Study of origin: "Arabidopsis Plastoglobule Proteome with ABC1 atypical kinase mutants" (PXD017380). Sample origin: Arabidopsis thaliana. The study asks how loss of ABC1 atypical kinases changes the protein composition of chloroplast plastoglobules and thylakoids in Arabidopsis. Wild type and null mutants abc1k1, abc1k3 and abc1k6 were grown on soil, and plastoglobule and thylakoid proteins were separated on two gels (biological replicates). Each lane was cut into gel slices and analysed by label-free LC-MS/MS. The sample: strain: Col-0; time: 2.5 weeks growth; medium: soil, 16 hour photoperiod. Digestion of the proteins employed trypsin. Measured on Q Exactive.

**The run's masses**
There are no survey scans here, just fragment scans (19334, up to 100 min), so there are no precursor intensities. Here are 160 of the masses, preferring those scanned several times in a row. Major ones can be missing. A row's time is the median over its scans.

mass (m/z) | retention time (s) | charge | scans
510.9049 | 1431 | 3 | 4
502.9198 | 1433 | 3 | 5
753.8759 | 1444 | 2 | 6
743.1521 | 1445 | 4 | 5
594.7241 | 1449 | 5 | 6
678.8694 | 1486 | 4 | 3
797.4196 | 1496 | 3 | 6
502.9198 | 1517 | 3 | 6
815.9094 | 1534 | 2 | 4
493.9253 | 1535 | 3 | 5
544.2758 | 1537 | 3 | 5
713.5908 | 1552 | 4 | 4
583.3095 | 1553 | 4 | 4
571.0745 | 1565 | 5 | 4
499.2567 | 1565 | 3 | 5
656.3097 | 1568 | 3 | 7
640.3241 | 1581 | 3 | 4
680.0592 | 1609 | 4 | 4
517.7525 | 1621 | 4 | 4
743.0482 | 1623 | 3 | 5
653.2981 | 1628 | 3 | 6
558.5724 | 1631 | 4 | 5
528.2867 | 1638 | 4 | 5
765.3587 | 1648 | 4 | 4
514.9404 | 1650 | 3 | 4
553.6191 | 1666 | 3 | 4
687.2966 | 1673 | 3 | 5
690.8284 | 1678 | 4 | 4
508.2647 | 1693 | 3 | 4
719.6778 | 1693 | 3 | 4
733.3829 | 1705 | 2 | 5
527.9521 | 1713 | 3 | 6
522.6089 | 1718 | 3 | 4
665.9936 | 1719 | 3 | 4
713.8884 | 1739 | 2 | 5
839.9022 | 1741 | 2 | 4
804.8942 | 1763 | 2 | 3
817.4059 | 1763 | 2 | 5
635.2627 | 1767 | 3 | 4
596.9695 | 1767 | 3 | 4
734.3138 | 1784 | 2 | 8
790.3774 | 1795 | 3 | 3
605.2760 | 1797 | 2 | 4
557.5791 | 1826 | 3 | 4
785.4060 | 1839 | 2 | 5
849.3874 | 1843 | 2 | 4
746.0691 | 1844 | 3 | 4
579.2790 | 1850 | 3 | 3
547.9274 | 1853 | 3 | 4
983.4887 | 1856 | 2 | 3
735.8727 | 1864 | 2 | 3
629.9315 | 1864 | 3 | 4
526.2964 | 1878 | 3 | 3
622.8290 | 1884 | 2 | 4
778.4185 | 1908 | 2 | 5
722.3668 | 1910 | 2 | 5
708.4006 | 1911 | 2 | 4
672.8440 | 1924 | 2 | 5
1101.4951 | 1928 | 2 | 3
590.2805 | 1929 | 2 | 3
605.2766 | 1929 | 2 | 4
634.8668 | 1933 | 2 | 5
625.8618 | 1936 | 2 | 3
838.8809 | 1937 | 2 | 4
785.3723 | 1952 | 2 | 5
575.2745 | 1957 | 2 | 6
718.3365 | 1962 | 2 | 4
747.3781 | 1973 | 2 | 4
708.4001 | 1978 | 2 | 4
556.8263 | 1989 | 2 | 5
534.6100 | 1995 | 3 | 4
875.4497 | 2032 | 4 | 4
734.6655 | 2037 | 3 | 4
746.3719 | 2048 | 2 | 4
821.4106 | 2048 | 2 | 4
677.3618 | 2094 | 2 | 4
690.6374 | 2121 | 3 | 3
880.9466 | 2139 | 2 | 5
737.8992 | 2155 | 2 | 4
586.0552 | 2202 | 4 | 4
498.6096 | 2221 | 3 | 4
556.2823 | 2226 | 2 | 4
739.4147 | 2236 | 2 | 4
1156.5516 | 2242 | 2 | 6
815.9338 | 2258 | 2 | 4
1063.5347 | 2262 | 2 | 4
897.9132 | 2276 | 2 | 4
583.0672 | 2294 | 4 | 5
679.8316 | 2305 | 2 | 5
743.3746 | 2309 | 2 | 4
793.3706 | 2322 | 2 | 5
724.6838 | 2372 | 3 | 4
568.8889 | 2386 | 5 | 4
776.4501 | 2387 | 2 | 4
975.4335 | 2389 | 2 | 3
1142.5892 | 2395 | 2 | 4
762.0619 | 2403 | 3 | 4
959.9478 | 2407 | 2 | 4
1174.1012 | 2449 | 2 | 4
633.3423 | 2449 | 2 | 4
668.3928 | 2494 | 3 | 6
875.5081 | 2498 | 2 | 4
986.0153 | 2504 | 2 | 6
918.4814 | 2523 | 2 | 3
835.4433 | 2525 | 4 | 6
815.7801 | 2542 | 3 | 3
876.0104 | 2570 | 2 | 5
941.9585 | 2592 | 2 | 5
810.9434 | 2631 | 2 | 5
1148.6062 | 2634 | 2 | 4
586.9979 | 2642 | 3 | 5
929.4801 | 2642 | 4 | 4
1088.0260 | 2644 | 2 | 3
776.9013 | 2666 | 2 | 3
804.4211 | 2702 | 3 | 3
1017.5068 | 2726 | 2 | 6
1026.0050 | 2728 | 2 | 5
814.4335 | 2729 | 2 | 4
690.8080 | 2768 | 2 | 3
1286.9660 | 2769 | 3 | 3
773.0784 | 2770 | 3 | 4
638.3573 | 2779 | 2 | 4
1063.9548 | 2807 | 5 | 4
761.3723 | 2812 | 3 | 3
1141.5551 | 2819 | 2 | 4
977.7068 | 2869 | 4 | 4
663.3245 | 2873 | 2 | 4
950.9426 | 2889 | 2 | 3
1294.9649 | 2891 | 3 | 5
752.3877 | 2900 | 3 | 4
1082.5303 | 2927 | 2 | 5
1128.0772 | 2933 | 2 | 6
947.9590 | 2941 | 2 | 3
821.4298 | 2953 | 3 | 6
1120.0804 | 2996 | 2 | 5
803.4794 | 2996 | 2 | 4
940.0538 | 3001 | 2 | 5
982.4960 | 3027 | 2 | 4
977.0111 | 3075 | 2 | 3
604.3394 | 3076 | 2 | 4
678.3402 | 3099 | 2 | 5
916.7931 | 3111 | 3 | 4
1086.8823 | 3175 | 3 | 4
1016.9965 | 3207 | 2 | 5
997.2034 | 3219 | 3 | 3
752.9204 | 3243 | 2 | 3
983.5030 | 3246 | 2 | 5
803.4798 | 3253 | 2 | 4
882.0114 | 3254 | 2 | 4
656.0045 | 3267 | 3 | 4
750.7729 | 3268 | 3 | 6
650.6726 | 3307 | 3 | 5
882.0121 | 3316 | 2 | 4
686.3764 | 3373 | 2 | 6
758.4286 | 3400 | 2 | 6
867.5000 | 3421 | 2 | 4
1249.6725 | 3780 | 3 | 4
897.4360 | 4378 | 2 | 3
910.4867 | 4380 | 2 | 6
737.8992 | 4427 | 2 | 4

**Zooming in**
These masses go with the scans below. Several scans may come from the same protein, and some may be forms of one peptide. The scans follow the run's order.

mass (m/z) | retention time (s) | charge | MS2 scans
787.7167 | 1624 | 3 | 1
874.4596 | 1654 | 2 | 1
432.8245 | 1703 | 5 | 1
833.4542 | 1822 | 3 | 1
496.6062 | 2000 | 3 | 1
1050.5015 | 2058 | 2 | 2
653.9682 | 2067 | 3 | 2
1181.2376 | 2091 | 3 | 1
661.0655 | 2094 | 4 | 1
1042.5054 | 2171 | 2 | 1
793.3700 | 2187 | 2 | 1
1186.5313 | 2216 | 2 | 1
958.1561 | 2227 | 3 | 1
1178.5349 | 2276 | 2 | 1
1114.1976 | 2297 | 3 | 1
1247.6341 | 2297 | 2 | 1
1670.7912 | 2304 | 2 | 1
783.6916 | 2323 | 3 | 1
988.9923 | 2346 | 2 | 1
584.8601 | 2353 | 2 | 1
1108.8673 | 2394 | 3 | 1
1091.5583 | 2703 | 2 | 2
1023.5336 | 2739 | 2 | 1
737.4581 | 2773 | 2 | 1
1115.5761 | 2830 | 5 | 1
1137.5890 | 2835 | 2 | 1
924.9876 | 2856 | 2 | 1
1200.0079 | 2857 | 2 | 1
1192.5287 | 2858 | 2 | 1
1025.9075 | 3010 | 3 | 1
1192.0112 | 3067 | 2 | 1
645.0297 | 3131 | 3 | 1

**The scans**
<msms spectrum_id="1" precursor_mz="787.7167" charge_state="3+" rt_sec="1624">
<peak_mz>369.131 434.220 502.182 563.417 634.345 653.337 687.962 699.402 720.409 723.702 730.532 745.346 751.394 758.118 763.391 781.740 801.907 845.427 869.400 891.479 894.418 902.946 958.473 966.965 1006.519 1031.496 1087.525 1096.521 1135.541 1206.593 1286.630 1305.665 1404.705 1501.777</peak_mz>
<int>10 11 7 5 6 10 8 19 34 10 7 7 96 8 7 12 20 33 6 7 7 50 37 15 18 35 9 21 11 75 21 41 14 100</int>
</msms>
Call: AVEEQDSTPVVAEDKETVASEK
Chance of being right: 99%
Competing matches: none in contention
Interpreted peaks:
1501.78 y14
751.39 y14 2+
1206.59 y11
902.95 y17 2+
1305.67 y12
958.47 y18-NH3 2+
1031.50 y19 2+
845.43 y16 2+
801.91 y15 2+
1006.52 y9
966.97 y18 2+
1404.71 y13
1135.54 y10
434.22 y4
653.34 y12 2+
891.48 y8
763.39 y7
894.42 y17-NH3 2+
502.18 EEQD internal
634.35 y6

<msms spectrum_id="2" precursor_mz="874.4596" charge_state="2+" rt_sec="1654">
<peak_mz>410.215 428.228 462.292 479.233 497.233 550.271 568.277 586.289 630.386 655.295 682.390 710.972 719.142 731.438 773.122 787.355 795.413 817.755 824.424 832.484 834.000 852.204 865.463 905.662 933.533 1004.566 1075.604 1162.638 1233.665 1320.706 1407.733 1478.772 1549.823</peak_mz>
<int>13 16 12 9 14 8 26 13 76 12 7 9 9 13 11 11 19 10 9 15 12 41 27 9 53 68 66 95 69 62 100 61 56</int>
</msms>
Call: TPAASSASAATTTPATLTK
Chance of being right: 99%
Competing matches: none in contention
Interpreted peaks:
1407.73 y15
1162.64 y12
630.39 y6
1233.67 y13
1004.57 y10
1075.60 y11
1320.71 y14
1478.77 y16
1549.82 y17
933.53 y9
865.46 precursor-H2O 2+
568.28 b7-H2O
832.48 y8
497.23 b6-H2O
731.44 y7
586.29 b7
462.29 y4
655.30 b8-H2O

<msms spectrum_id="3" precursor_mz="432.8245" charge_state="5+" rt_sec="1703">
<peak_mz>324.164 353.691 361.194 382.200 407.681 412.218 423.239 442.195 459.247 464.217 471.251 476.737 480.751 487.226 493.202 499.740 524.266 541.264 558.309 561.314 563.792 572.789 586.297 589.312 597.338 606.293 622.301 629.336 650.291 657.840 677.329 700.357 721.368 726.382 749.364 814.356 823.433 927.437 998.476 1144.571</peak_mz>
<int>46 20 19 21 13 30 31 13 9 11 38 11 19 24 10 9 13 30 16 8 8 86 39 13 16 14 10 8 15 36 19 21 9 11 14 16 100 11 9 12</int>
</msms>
Call: VSHVYYPGLPSHPEHELAK
Chance of being right: 99%
Competing matches: none in contention
Interpreted peaks:
823.43 y7
572.79 y10 2+
324.16 b3
586.30 b5
471.25 y13 3+
657.84 y12 2+
423.24 b4
412.22 y7 2+
382.20 y10 3+
480.75 y8 2+
677.33 PEHELA internal
558.31 a5
597.34 y5
749.36 b6
606.29 PEHEL internal
589.31 PGLPSH internal
524.27 y9 2+
1144.57 y10
726.38 y6
493.20 PEHE internal
721.37 a6
998.48 b18-H2O 2+
629.34 y11 2+
563.79 y10-H2O 2+

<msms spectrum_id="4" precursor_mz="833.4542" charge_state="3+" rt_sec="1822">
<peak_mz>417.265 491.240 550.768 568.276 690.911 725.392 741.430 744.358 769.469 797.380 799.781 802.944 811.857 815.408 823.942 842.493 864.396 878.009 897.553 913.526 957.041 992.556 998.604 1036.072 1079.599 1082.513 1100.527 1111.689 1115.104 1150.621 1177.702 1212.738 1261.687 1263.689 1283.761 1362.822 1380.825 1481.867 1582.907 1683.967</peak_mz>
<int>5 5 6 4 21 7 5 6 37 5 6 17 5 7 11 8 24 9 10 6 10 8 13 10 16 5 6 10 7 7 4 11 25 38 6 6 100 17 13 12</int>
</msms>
Relative to scan 2, the neutral mass is about 750.44 Da heavier. Moved by the same mass: scan 2's y4 to 1212.74 (y12 here), y6 to 1380.83 (y14 here), y7 to 1481.87 (y15 here), y8 to 1582.91 (y16 here), y9 to 1683.97 (y17 here).
Call: TPAASSASAATTTPATLTKPVGVNVGK
Chance of being right: 99%
Competing matches: none in contention
Interpreted peaks:
1380.83 y14
769.47 y8
690.91 y14 2+
1481.87 y15
1079.60 y23 2+
998.60 y10
1582.91 y16
1683.97 y17
1212.74 y12
957.04 y20 2+
897.55 y9
1111.69 y11
1036.07 y22 2+
878.01 y18 2+
992.56 y21 2+
842.49 y17 2+
1115.10 y24 2+
1150.62 y25 2+
913.53 y19 2+
744.36 b9
1283.76 y13
1100.53 b13-H2O
1362.82 y14-H2O
741.43 y15 2+
797.38 b10-H2O
568.28 b7-H2O

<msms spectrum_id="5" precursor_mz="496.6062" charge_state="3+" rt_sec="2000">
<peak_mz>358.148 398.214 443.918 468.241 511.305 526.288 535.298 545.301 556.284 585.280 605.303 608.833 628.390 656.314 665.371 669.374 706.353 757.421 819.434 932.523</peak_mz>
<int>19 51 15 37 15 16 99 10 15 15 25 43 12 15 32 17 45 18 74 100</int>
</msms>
Call: SALFHLITHAYSK
Chance of being right: 99%
Competing matches: none in contention
Interpreted peaks:
932.52 y8
535.30 y9 2+
819.43 y7
706.35 y6
608.83 y10 2+
468.24 y4
665.37 y11 2+
605.30 y5
669.37 b6
526.29 y9-H2O 2+
443.92 y11 3+
511.31 LFHL internal
556.28 b5

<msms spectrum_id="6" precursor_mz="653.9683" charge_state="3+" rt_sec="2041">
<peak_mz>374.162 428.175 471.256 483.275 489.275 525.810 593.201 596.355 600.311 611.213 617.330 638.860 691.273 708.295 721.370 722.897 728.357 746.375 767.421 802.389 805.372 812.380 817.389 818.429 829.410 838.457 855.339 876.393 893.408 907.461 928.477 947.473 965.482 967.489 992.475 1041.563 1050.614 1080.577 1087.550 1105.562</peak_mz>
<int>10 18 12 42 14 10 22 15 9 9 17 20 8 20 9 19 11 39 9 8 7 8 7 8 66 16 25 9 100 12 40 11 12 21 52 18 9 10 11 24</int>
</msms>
Call: LMEYGNM(ox)LVM(ox)EQENVK
Chance of being right: 85%
Competing matches: LM(ox)EYGNMLVM(ox)EQENVK (5%)
The doubt is over which residue is modified.
Interpreted peaks under the best match:
893.41 y7
829.41 y7-CH4SO
992.48 y8
928.48 y8-CH4SO
746.38 y6
855.34 b7
1105.56 y9
708.30 b6
1041.56 y9-CH4SO
617.33 y5
489.28 y4
471.26 y4-H2O
1087.55 y9-H2O
728.36 y6-H2O
876.39 y7-NH3
600.31 y5-NH3
691.27 b6-NH3

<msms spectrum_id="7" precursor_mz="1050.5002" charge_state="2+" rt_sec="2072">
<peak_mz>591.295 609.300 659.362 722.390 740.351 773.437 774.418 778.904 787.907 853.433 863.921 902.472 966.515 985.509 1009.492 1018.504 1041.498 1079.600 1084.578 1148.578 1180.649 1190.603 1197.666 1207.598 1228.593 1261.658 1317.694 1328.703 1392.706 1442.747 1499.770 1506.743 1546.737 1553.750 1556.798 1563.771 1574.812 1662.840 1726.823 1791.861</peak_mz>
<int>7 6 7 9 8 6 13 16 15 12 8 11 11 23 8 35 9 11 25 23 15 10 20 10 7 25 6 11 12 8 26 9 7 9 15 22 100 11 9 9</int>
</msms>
Call: LMEYGNMLVM(ox)EQENVKR
Chance of being right: 99%
Competing matches: none in contention
Interpreted peaks:
1018.50 precursor-CH4SO 2+
1499.77 y13-CH4SO
1084.58 y9-CH4SO
1261.66 y10
1148.58 y9
985.51 y8-CH4SO
1563.77 y13
1197.67 y10-CH4SO
1392.71 y11
1662.84 y14-CH4SO
902.47 y7
1328.70 y11-CH4SO
1041.50 precursor-H2O 2+
1726.82 y14
1506.74 y12
1442.75 y12-CH4SO
863.92 y14 2+
1546.74 y13-NH3
773.44 y6

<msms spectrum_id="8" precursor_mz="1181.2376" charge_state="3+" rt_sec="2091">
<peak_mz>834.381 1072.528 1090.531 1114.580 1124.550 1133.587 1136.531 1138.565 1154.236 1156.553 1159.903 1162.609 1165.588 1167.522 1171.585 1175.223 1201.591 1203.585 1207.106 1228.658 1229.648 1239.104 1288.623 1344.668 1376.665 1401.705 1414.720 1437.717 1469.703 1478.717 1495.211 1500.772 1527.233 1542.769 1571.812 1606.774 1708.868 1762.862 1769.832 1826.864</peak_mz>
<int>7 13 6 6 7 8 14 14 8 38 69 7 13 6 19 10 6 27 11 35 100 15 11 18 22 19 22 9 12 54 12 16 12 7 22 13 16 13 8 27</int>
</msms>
Call: GKGM(ox)VDSVFQAPM(ox)GTGTHHAVLSSYEYVSQGLR
Chance of being right: 90%
Competing matches: none in contention
Interpreted peaks:
1159.90 precursor-CH4SO 3+
1203.59 y22 2+
1376.67 y25 2+
1571.81 y14
1401.71 y12
1171.59 y22-CH4SO 2+
1344.67 y25-CH4SO 2+
1500.77 y13
1708.87 y15
1239.10 y23 2+
1136.53 b11
1072.53 y20-H2O 2+
1527.23 y28 2+
1469.70 y27 2+
1288.62 y11
1207.11 y23-CH4SO 2+
1175.22 precursor-H2O 3+
1437.72 y27-CH4SO 2+
1769.83 b18-CH4SO
1201.59 y10

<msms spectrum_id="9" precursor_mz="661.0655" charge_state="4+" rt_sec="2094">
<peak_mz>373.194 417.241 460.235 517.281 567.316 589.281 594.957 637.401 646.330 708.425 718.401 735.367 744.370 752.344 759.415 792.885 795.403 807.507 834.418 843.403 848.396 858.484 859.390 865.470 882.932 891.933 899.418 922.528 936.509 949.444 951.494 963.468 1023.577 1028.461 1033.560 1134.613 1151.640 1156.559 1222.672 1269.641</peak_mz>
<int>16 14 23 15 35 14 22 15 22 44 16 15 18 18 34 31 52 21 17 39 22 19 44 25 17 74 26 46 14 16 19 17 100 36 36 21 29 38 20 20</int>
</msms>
Call: IRM(ox)PTEDPTDEALKEFYESPEK
Chance of being right: 99%
Competing matches: none in contention
Interpreted peaks:
891.93 y15 2+
795.40 b7-CH4SO
859.39 b7
843.40 y14 2+
1156.56 y9
1028.46 y8
792.89 y13 2+
899.42 y7
460.24 y4
594.96 y15 3+
1269.64 y10
744.37 b6
752.34 y6
882.93 y15-H2O 2+
949.44 y16 2+
735.37 y12 2+
589.28 y5
Likely co-fragmented peptide: VAQTDVAYTLIK (2+, m/z 661.37): y8 922.53, y9 1023.58, y10 1151.64, y11 1222.67

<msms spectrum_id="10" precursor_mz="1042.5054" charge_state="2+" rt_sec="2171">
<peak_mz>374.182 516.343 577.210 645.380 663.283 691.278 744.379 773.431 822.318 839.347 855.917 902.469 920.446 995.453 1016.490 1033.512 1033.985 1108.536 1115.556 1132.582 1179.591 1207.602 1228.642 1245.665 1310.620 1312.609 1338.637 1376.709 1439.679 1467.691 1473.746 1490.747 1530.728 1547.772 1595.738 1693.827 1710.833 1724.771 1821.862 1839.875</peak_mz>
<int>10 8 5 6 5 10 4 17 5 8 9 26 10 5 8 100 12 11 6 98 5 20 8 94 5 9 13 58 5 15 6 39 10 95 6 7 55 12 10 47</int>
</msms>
Against scan 7, the neutral mass is about 15.99 Da lighter. Recurring here: scan 7's y6 and y7. Moved by the same mass: that scan's y9 to 1132.58, y10 to 1245.67, y11 to 1376.71, y12 to 1490.75, y13 to 1547.77.
Call: LMEYGNMLVMEQENVKR
Chance of being right: 99%
Competing matches: none in contention
Interpreted peaks:
1033.51 y8
1132.58 y9
1547.77 y13
1245.67 y10
1376.71 y11
1710.83 y14
1839.88 y15
1490.75 y12
902.47 y7
773.43 y6
1033.99 precursor-NH3 2+
691.28 b6-NH3
920.45 y15 2+
1821.86 y15-H2O
374.18 b3
1530.73 y13-NH3
855.92 y14 2+
839.35 b7
1016.49 y8-NH3
1228.64 y10-NH3
1693.83 y14-NH3
1115.56 y9-NH3
822.32 b7-NH3

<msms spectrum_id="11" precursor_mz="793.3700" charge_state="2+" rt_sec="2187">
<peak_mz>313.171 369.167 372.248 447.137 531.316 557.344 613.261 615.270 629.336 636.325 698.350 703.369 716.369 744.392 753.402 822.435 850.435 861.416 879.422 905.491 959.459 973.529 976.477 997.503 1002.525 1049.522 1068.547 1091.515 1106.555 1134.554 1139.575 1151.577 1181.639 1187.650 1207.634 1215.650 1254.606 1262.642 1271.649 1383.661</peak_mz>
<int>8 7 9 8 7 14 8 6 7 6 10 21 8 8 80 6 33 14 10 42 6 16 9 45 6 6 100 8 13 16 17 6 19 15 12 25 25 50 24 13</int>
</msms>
Call: MAEDAAFFGDTVPSK
Chance of being right: 99%
Competing matches: none in contention
Interpreted peaks:
1068.55 y10
997.50 y9
850.44 y8
1254.61 y12
703.37 y7
1139.58 y11
1383.66 y13
531.32 y5

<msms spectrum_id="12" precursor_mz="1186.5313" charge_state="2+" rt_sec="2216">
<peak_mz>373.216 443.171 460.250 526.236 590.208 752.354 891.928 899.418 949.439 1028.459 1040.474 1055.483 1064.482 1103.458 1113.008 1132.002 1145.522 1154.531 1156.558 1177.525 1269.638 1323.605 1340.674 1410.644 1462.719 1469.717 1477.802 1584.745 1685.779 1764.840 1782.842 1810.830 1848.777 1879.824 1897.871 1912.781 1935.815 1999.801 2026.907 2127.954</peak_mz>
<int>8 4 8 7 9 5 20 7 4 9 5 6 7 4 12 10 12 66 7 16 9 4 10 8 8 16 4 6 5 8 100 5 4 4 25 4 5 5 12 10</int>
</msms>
Relative to scan 9, this peptide measures about 269.18 Da lighter. Recurring here: that scan's y6, y7, y8, y9, y10, y15 2+ and y16 2+. Moved by the same mass: scan 9's b7 to 590.21 (b5 here).
Call: M(ox)PTEDPTDEALKEFYESPEK
Chance of being right: 99%
Competing matches: none in contention
Interpreted peaks:
1782.84 y15
1154.53 precursor-CH4SO 2+
1897.87 y16
891.93 y15 2+
1177.53 precursor-H2O 2+
1469.72 y12
1113.01 y19 2+
2026.91 y17
1340.67 y11
2127.95 y18
1028.46 y8
1269.64 y10
590.21 b5
1764.84 y15-H2O
1064.48 y18 2+
1156.56 y9
899.42 y7
1584.75 y13
1055.48 y18-H2O 2+
1685.78 y14
752.35 y6
949.44 y16 2+

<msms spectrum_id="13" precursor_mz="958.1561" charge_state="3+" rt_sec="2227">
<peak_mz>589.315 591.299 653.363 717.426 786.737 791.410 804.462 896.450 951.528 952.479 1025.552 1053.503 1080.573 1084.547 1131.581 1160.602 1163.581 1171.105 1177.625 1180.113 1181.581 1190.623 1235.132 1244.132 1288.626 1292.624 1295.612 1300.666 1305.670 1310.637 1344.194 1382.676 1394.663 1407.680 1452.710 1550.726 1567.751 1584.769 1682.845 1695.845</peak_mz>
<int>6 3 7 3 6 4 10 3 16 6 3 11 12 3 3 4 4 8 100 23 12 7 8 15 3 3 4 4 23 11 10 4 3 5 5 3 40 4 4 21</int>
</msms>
Call: ANSIEPPRLPDDFDKPEFSTVTIQR
Chance of being right: 90%
Competing matches: none in contention
Interpreted peaks:
1177.63 y10
1567.75 b14
1695.85 b15
951.53 y8
1244.13 y21 2+
1080.57 y9
804.46 y7
1344.19 y23 2+
1235.13 y21-H2O 2+
1171.11 y20-NH3 2+
1190.62 b11
653.36 y11 2+
952.48 precursor-NH3 3+
589.32 y10 2+
1452.71 b13
1160.60 y10-NH3
1300.67 y22 2+
1682.85 y14
1288.63 b12-NH3
717.43 y6
1550.73 b14-NH3

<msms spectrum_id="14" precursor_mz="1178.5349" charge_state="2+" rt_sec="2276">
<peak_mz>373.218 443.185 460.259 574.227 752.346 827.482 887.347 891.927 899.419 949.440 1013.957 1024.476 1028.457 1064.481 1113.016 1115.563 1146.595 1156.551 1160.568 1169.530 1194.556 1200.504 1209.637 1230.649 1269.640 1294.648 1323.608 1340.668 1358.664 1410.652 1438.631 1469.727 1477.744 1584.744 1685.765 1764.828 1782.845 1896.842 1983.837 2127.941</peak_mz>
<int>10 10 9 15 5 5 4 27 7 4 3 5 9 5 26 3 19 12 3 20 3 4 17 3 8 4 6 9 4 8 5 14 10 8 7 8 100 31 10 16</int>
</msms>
Compared with scan 12, this peptide measures about 15.99 Da lighter. The peaks in common include that scan's y13, y14, y15, y15 2+, y16 2+, y18, y18 2+ and y19 2+. Moved by the same mass: that scan's b5 to 574.23.
Call: MPTEDPTDEALKEFYESPEK
Chance of being right: 99%
Competing matches: none in contention
Interpreted peaks:
1782.85 y15
1896.84 b16
891.93 y15 2+
1113.02 y19 2+
1169.53 precursor-H2O 2+
2127.94 y18
574.23 b5
1469.73 y12
1156.55 y9
1983.84 b17
1028.46 y8
1340.67 y11
1584.74 y13
1269.64 y10
1764.83 y15-H2O
899.42 y7
1685.77 y14
752.35 y6
1064.48 y18 2+
887.35 b8
949.44 y16 2+
1200.50 b11
1013.96 y17 2+

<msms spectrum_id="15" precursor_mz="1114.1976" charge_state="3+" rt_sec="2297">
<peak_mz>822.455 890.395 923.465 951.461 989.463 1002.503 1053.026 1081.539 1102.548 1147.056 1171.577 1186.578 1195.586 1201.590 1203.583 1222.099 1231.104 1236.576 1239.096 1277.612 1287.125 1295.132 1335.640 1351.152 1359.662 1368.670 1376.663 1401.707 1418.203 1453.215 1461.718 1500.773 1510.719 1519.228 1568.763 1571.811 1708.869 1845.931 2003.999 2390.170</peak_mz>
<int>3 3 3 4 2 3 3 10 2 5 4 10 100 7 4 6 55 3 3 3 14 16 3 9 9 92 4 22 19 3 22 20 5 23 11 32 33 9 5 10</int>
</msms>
Compared with scan 8, this peptide measures about 201.12 Da lighter. The peaks in common include scan 8's y10, y12, y13, y14 and y15.
Call: GM(ox)VDSVFQAPMGTGTHHAVLSSYEYVSQGLR
Chance of being right: 99%
Competing matches: none in contention
Interpreted peaks:
1195.59 y22 2+
1368.67 y25 2+
1231.10 y23 2+
1708.87 y15
1571.81 y14
1519.23 y28 2+
1401.71 y12
1461.72 y27 2+
1500.77 y13
1418.20 y26 2+
1295.13 y24 2+
1568.76 y29 2+
1186.58 y22-H2O 2+
1081.54 y20 2+
2390.17 y22
1359.66 y25-H2O 2+
1845.93 y16
1201.59 y10
1222.10 y23-H2O 2+
1510.72 y28-NH3 2+
1147.06 y21 2+
2004.00 y18
822.46 y7
1053.03 y19 2+
1002.50 y18 2+
1453.22 y27-NH3 2+
923.47 y16 2+

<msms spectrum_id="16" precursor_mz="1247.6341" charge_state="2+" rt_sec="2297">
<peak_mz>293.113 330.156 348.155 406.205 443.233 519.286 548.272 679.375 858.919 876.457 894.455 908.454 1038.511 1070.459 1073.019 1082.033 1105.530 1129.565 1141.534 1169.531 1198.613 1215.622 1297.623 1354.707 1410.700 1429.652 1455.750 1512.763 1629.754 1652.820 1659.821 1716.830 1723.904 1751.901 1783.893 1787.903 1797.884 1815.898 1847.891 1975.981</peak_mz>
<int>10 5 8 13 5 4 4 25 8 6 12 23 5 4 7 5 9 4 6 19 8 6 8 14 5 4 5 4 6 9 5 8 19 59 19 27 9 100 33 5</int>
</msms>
Call: YELLKPTSEHGVTGM(ox)GVPYSISI
Chance of being right: 99%
Competing matches: none in contention
Interpreted peaks:
1815.90 b17
1751.90 b17-CH4SO
1847.89 y18
1787.90 a17
679.38 y6
908.45 b17 2+
1783.89 y18-CH4SO
1354.71 b12
293.11 b2
1797.88 b17-H2O
1198.61 b10
858.92 b16 2+
348.16 PYS internal
1716.83 b16
1073.02 b20-H2O 2+
1455.75 b13
1975.98 y19
1659.82 b15
1082.03 b20 2+
1038.51 b19 2+
1512.76 b14
548.27 PYSIS internal
519.29 b4
1129.57 b21-H2O 2+

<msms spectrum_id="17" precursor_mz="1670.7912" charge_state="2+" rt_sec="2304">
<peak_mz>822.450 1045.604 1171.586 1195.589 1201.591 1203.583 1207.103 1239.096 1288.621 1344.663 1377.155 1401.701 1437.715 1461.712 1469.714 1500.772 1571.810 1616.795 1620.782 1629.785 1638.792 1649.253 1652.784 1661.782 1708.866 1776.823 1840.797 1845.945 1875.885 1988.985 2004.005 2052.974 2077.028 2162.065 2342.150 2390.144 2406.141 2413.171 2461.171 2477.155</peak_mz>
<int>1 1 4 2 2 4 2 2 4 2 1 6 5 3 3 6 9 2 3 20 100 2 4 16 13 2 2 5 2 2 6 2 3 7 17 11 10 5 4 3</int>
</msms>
The same neutral mass as scan 15, at another charge and at about the same time. A modification may sit on another residue here, which would move the fragments between the two sites. The peaks in common include scan 15's y7, y10, y12, y13, y14, y15, y16 and y18.
Call: GMVDSVFQAPM(ox)GTGTHHAVLSSYEYVSQGLR
Chance of being right: 85%
Competing matches: GM(ox)VDSVFQAPMGTGTHHAVLSSYEYVSQGLR (5%)
The doubt is over which residue is modified.
Interpreted peaks under the best match:
1638.79 precursor-CH4SO 2+
2342.15 y22-CH4SO
1661.78 precursor-H2O 2+
1708.87 y15
2406.14 y22
1571.81 y14
2162.07 y20
2004.01 y18
1500.77 y13
1401.70 y12
1437.72 y27-CH4SO 2+
1845.95 y16
1288.62 y11
1171.59 y22-CH4SO 2+
1203.58 y22 2+
1469.71 y27 2+
2052.97 b20
1207.10 y23-CH4SO 2+
1201.59 y10
1776.82 b18-CH4SO
1875.89 b19-CH4SO
1840.80 b18
1239.10 y23 2+
822.45 y7

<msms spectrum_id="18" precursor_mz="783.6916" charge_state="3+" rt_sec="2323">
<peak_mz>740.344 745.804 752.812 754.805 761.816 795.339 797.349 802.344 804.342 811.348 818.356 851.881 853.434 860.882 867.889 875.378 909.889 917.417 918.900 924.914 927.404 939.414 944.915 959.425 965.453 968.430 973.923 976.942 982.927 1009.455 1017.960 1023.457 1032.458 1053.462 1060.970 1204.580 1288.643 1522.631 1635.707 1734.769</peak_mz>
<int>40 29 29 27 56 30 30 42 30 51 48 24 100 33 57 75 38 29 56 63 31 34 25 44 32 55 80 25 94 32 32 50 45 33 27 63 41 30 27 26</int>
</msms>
Call: VSQWNLDFTQHSEQ(-nh3)GDRYR
Chance of being right: 20%
Competing matches: VSQWNLDFTQ(-nh3)HSEQGDRYR (15%)
The doubt is over which residue is modified.
Interpreted peaks under the best match:
924.91 y15 2+
867.89 y14 2+
811.35 y13 2+
802.34 y13-H2O 2+
1017.96 y16 2+
1734.77 y14

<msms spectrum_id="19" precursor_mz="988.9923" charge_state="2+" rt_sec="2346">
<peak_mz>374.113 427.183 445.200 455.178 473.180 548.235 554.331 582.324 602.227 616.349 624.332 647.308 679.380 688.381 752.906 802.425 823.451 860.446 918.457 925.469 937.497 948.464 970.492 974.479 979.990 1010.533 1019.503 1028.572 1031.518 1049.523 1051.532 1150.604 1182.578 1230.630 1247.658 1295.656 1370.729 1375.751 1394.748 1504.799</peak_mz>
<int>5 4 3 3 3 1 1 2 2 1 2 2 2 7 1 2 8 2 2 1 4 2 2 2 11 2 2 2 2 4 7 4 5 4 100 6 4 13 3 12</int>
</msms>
Call: EEDVEKPVNNPFSFLGR
Chance of being right: 99%
Competing matches: none in contention
Interpreted peaks:
1247.66 y11
1375.75 y12
1504.80 y13
979.99 precursor-H2O 2+
823.45 y7
1051.53 y9
688.38 y12 2+
374.11 b3
1150.60 y10
1230.63 y11-NH3
937.50 y8
473.18 b4
455.18 b4-H2O
802.43 y14 2+
602.23 b5
624.33 y11 2+
679.38 y12-H2O 2+
752.91 y13 2+

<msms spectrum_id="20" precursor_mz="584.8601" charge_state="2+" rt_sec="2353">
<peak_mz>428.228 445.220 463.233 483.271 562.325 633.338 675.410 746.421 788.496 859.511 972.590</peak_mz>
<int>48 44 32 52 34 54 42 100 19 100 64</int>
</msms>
Call: VPLILGIW(ox)GGK
Chance of being right: 70%
Competing matches: none in contention
Interpreted peaks:
859.51 y8
746.42 y7
972.59 y9
633.34 y6
445.22 y4-H2O
463.23 y4

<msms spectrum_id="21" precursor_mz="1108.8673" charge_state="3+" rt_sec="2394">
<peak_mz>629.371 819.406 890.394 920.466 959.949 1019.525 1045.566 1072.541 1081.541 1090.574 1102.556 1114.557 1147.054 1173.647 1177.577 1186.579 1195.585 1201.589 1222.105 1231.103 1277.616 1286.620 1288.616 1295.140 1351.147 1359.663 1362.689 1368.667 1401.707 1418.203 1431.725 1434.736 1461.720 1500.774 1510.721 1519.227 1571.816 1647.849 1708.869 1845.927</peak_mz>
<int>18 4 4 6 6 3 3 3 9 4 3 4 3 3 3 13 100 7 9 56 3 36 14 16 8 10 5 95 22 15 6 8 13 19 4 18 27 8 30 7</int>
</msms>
Compared with scan 17, the neutral mass is about 15.99 Da lighter. The peaks in common include scan 17's y10, y11, y12, y13, y14, y15 and y16. Moved by the same mass, divided by the ion's charge: that scan's y22 2+ to 1195.59, y23 2+ to 1231.10, y27 2+ to 1461.72.
Call: GMVDSVFQAPMGTGTHHAVLSSYEYVSQGLR
Chance of being right: 99%
Competing matches: none in contention
Interpreted peaks:
1195.59 y22 2+
1368.67 y25 2+
1231.10 y23 2+
1286.62 y24-NH3 2+
1708.87 y15
1571.82 y14
1401.71 y12
1500.77 y13
1519.23 y28 2+
1295.14 y24 2+
1418.20 y26 2+
1288.62 y11
1461.72 y27 2+
1186.58 y22-H2O 2+
1359.66 y25-H2O 2+
1081.54 y20 2+
1222.11 y23-H2O 2+
1845.93 y16
1201.59 y10
1114.56 y9
1510.72 y28-NH3 2+
1147.05 y21 2+
1072.54 y20-H2O 2+

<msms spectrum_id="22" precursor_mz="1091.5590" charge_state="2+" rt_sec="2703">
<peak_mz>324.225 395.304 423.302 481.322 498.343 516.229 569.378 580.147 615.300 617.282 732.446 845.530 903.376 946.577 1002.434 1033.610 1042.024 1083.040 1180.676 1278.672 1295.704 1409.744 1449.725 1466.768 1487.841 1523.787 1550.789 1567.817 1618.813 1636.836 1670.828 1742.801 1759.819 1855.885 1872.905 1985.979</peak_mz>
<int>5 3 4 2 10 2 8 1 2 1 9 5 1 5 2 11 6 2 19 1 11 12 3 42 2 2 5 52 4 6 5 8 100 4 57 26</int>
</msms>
Call: not identified

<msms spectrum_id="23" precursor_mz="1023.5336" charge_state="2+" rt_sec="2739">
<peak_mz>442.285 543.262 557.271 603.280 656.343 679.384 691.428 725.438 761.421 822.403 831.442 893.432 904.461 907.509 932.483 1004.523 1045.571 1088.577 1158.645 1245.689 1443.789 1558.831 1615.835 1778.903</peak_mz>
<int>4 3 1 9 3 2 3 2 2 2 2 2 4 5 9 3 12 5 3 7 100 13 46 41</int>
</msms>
Call: PAVYGDPTSLITWEIVER
Chance of being right: 99%
Competing matches: none in contention
Interpreted peaks:
1443.79 y12
1615.84 y14
1778.90 y15
1558.83 y13
1045.57 y8
932.48 y7
603.28 b6
1245.69 y10
1158.65 y9
831.44 y6

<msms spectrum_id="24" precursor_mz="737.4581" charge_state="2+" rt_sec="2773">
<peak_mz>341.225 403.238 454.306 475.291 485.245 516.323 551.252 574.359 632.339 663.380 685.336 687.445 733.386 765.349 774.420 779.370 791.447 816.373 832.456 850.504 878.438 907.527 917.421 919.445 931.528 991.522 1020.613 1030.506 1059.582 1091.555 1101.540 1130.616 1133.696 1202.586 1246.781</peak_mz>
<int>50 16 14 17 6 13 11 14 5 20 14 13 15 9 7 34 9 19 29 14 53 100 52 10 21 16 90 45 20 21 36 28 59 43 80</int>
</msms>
Call: VQLLLGYLVQSIK
Chance of being right: 99%
Competing matches: none in contention
Interpreted peaks:
907.53 y8
1020.61 y9
1246.78 y11
1133.70 y10
475.29 y4
574.36 y5
454.31 b4
850.50 y7
687.45 y6
Likely co-fragmented peptide: LGEHNIDVLEGNEQFINAAK (3+, m/z 737.71): b7 779.37, y7 791.45, b8 878.44, b9 991.52, y10 1091.56

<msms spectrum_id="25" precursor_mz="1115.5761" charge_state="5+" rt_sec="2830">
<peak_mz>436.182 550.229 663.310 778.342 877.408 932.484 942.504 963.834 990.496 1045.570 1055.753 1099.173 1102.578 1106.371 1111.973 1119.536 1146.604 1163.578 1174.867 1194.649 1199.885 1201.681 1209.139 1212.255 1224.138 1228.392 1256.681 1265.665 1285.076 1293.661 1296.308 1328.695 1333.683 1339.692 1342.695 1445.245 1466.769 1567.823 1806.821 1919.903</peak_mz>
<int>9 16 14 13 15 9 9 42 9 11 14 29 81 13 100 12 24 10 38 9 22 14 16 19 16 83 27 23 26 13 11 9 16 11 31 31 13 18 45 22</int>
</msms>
Call: unassigned

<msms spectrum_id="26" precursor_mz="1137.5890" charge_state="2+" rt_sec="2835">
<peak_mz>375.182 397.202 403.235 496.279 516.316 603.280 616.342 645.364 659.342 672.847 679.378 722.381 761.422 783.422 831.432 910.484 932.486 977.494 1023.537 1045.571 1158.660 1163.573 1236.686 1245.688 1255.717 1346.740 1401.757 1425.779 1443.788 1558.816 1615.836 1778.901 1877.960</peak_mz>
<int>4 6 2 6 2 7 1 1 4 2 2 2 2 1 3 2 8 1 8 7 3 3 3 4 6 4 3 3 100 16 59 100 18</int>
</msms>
Relative to scan 23, the neutral mass is about 228.11 Da heavier. The peaks in common include that scan's y7, y8, y9, y10, y12, y13, y14 and y15.
Call: LDPAVYGDPTSLITWEIVER
Chance of being right: 99%
Competing matches: none in contention
Interpreted peaks:
1443.79 y12
1778.90 y15
1615.84 y14
1877.96 y16
1558.82 y13
932.49 y7
1023.54 y18 2+
603.28 PAVYGD internal
1045.57 y8
496.28 b5
1346.74 y11
659.34 b6
1245.69 y10
1158.66 y9
831.43 y6
1425.78 y12-H2O
403.24 y3
516.32 y4
645.36 y5

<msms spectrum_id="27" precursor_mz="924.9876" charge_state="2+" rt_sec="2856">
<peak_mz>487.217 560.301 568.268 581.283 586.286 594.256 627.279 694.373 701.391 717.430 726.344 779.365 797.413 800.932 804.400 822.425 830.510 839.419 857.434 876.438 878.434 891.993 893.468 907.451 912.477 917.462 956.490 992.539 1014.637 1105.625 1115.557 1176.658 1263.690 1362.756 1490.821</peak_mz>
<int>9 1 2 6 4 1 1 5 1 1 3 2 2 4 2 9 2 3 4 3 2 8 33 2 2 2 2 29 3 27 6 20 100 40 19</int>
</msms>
Call: TEQQVSALVAQIFQMR
Chance of being right: 99%
Competing matches: none in contention
Interpreted peaks:
1263.69 y11
1362.76 y12
893.47 y7
992.54 y8
1105.63 y9
1176.66 y10
1490.82 y13
822.43 y6
487.22 b4
581.28 y4
694.37 y5
586.29 b5
800.93 y14-H2O 2+
857.43 b8
726.34 b7-H2O
876.44 y7-NH3
839.42 b8-H2O
568.27 b5-H2O
956.49 b9

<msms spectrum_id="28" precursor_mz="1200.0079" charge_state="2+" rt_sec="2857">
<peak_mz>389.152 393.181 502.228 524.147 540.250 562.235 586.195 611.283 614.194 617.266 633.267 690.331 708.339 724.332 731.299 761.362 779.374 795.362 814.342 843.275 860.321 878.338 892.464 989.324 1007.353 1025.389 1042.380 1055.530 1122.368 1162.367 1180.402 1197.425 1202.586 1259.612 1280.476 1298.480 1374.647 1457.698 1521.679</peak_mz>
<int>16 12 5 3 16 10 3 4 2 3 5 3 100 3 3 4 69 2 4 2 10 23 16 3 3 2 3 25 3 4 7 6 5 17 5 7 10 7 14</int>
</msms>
Call: (pyro)-QYNLDNM(ox)M(ox)DGFYIAPAFMDK
Chance of being right: 99%
Competing matches: none in contention
Interpreted peaks:
708.34 y6
779.37 y7
1055.53 y9
878.34 b7
1259.61 y11
389.15 b3
892.46 y8
540.25 y4
1521.68 y13
393.18 y3
562.24 PAFMD internal
1374.65 y12
860.32 b7-H2O
1180.40 b10-NH3
1197.43 b10
1202.59 y10
502.23 b4
761.36 y7-H2O
814.34 b7-CH4SO
611.28 y5
524.15 DNM(ox)M(ox) internal
690.33 y6-H2O
1122.37 b9-H2O
617.27 b5
1007.35 b8-H2O
731.30 b6
1025.39 b8

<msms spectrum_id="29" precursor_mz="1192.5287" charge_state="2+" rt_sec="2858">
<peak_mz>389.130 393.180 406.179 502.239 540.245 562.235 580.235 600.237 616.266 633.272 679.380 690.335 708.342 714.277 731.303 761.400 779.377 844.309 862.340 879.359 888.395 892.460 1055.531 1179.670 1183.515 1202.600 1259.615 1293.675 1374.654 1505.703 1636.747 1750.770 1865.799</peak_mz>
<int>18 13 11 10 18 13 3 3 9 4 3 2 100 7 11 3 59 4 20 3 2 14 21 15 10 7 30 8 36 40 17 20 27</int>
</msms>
Against scan 28, this peptide measures about 14.96 Da lighter. Shared peaks include that scan's y4, y6, y7, y8, y9, y10, y11 and y12.
Call: QYNLDNMMDGFYIAPAFMDK
Chance of being right: 99%
Competing matches: none in contention
Interpreted peaks:
708.34 y6
779.38 y7
1505.70 y13
1374.65 y12
1259.62 y11
1865.80 y16
1055.53 y9
1750.77 y15
862.34 b7-NH3
540.25 y4
1636.75 y14
892.46 y8
562.24 PAFMD internal
393.18 y3
731.30 b6-NH3
406.18 b3
502.24 b4-NH3
1183.52 precursor-H2O 2+
616.27 b5-H2O
1202.60 y10
879.36 b7
690.34 y6-H2O

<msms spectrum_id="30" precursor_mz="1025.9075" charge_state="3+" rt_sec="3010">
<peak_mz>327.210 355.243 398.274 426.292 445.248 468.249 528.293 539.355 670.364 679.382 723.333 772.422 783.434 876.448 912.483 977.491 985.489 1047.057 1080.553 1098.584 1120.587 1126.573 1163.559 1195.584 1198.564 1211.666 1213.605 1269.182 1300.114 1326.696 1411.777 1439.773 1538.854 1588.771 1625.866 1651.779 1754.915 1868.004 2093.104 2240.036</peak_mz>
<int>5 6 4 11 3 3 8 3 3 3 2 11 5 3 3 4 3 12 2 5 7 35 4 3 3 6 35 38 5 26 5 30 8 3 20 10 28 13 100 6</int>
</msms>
Call: AVLAALPSIFPQIESVLLSPQEPFPHFK
Chance of being right: 90%
Competing matches: none in contention
Interpreted peaks:
2093.10 y18
1269.18 y22 2+
1213.61 y10
1126.57 y9
1439.77 y12
1754.92 y15
1326.70 y11
1625.87 y14
1868.00 y16
1047.06 y18 2+
772.42 y6
1538.85 y13
528.29 y4
1120.59 y19 2+
1211.67 y21-H2O 2+
445.25 PSIF internal
468.25 PQIE internal
1195.58 y10-H2O
539.36 b6

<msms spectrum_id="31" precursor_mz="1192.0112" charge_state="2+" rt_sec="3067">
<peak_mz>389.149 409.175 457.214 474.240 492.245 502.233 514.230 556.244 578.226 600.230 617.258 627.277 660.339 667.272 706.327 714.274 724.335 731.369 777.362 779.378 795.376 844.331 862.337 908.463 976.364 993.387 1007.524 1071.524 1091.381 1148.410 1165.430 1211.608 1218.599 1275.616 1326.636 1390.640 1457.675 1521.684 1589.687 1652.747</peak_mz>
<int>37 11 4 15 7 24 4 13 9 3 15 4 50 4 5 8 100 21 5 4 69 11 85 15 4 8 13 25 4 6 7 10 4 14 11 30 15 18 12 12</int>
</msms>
Relative to scan 28, this peptide measures about 15.99 Da lighter. The peaks in common include that scan's b3, b4, b5 and y13. Moved by the same mass: that scan's b7 to 862.34.
Call: (pyro)-QYNLDNMMDGFYIAPAFM(ox)DK
Chance of being right: 99%
Competing matches: none in contention
Interpreted peaks:
724.34 y6
862.34 b7
795.38 y7
660.34 y6-CH4SO
389.15 b3
1390.64 y12
1071.52 y9
502.23 b4
1521.68 y13
908.46 y8
617.26 b5
474.24 a4
1275.62 y11
556.24 y4
1007.52 y9-CH4SO
1652.75 y14
409.18 y3
1326.64 y12-CH4SO
844.33 b7-H2O
1211.61 y11-CH4SO
714.27 b6-NH3
993.39 b8
1165.43 b10
492.25 y4-CH4SO
1148.41 b10-NH3
777.36 y7-H2O
706.33 y6-H2O
1091.38 b9-NH3
1218.60 y10
976.36 b8-NH3
627.28 y5
600.23 b5-NH3

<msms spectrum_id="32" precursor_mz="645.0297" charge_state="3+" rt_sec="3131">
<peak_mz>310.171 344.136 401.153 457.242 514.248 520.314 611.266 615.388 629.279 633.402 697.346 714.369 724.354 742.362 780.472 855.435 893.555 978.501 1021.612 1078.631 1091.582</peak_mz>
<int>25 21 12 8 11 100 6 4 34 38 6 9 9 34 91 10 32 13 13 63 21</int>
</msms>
Call: LDDVADLLGGALFLPLYK
Chance of being right: 99%
Competing matches: none in contention
Interpreted peaks:
520.31 y4
780.47 y6
1078.63 y10
633.40 y5
629.28 b6
742.36 b7
893.56 y7
310.17 y2
1021.61 y9
514.25 b5
855.44 b8
724.35 b7-H2O
714.37 a7
611.27 b6-H2O

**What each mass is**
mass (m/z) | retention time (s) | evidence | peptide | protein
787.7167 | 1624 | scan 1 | AVEEQDSTPVVAEDKETVASEK | PETs
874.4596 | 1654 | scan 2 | TPAASSASAATTTPATLTK | Phospho-2-dehydro-3-deoxyheptonate aldolase (Q9SK84)
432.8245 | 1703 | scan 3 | VSHVYYPGLPSHPEHELAK | CGS1
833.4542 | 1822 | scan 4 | TPAASSASAATTTPATLTKPVGVNVGK | Phospho-2-dehydro-3-deoxyheptonate aldolase (Q9SK84)
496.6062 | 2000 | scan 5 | SALFHLITHAYSK | ndhF
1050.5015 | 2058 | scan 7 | LMEYGNMLVM(ox)EQENVKR | RCA
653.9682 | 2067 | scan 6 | LMEYGNM(ox)LVM(ox)EQENVK (site uncertain) | RCA
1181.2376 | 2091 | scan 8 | GKGM(ox)VDSVFQAPM(ox)GTGTHHAVLSSYEYVSQGLR | RCA
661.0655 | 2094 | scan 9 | IRM(ox)PTEDPTDEALKEFYESPEK | LOX2
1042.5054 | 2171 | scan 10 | LMEYGNMLVMEQENVKR | RCA
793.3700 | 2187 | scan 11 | MAEDAAFFGDTVPSK | HXK1
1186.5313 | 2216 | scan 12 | M(ox)PTEDPTDEALKEFYESPEK | LOX2
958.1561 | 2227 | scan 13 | ANSIEPPRLPDDFDKPEFSTVTIQR | Large ribosomal subunit protein bL9c (A0A7G2EQ94)
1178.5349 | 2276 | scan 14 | MPTEDPTDEALKEFYESPEK | LOX2
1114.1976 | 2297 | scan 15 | GM(ox)VDSVFQAPMGTGTHHAVLSSYEYVSQGLR | RCA
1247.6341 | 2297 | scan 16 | YELLKPTSEHGVTGM(ox)GVPYSISI | LOX2
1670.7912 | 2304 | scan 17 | GMVDSVFQAPM(ox)GTGTHHAVLSSYEYVSQGLR (site uncertain) | RCA
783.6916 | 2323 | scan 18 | VSQWNLDFTQHSEQ(-nh3)GDRYR (only a guess) | DHS2, if the peptide is right
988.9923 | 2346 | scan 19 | EEDVEKPVNNPFSFLGR | VTE3
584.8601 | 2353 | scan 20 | VPLILGIW(ox)GGK (uncertain) | RCA, if the peptide is right
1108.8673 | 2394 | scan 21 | GMVDSVFQAPMGTGTHHAVLSSYEYVSQGLR | RCA
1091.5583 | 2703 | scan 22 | unlabelled | -
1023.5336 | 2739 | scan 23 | PAVYGDPTSLITWEIVER | LOX2
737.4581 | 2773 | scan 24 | VQLLLGYLVQSIK | NDC1
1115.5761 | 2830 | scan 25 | unlabelled | -
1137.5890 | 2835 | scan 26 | LDPAVYGDPTSLITWEIVER | LOX2
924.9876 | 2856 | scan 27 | TEQQVSALVAQIFQMR | FFC
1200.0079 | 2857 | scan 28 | (pyro)-QYNLDNM(ox)M(ox)DGFYIAPAFMDK | RCA
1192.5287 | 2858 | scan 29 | QYNLDNMMDGFYIAPAFMDK | RCA
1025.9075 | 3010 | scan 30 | AVLAALPSIFPQIESVLLSPQEPFPHFK | LOX2
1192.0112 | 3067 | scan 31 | (pyro)-QYNLDNMMDGFYIAPAFM(ox)DK | RCA
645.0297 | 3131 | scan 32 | LDDVADLLGGALFLPLYK | CYP97C1

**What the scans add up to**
- Scans 2 and 4: 2 peptides of Phospho-2-dehydro-3-deoxyheptonate aldolase (At1g22410, Q9SK84). These scans cover residues 46-72 of its 527 residues.
- Scans 6, 7, 8, 10, 15, 17, 21, 28, 29 and 31: 5 peptides of Ribulose bisphosphate carboxylase/oxygenase activase, chloroplastic (RCA, P10896). These scans cover residues 88-140 and 393-409 of its 474 residues. Scan 20 may belong here too.
- Scans 9, 12, 14, 16, 23, 26 and 30: 6 peptides of Lipoxygenase 2, chloroplastic (LOX2, P38418). These scans cover residues 315-342, 425-444, 769-790 and 874-896 of its 896 residues.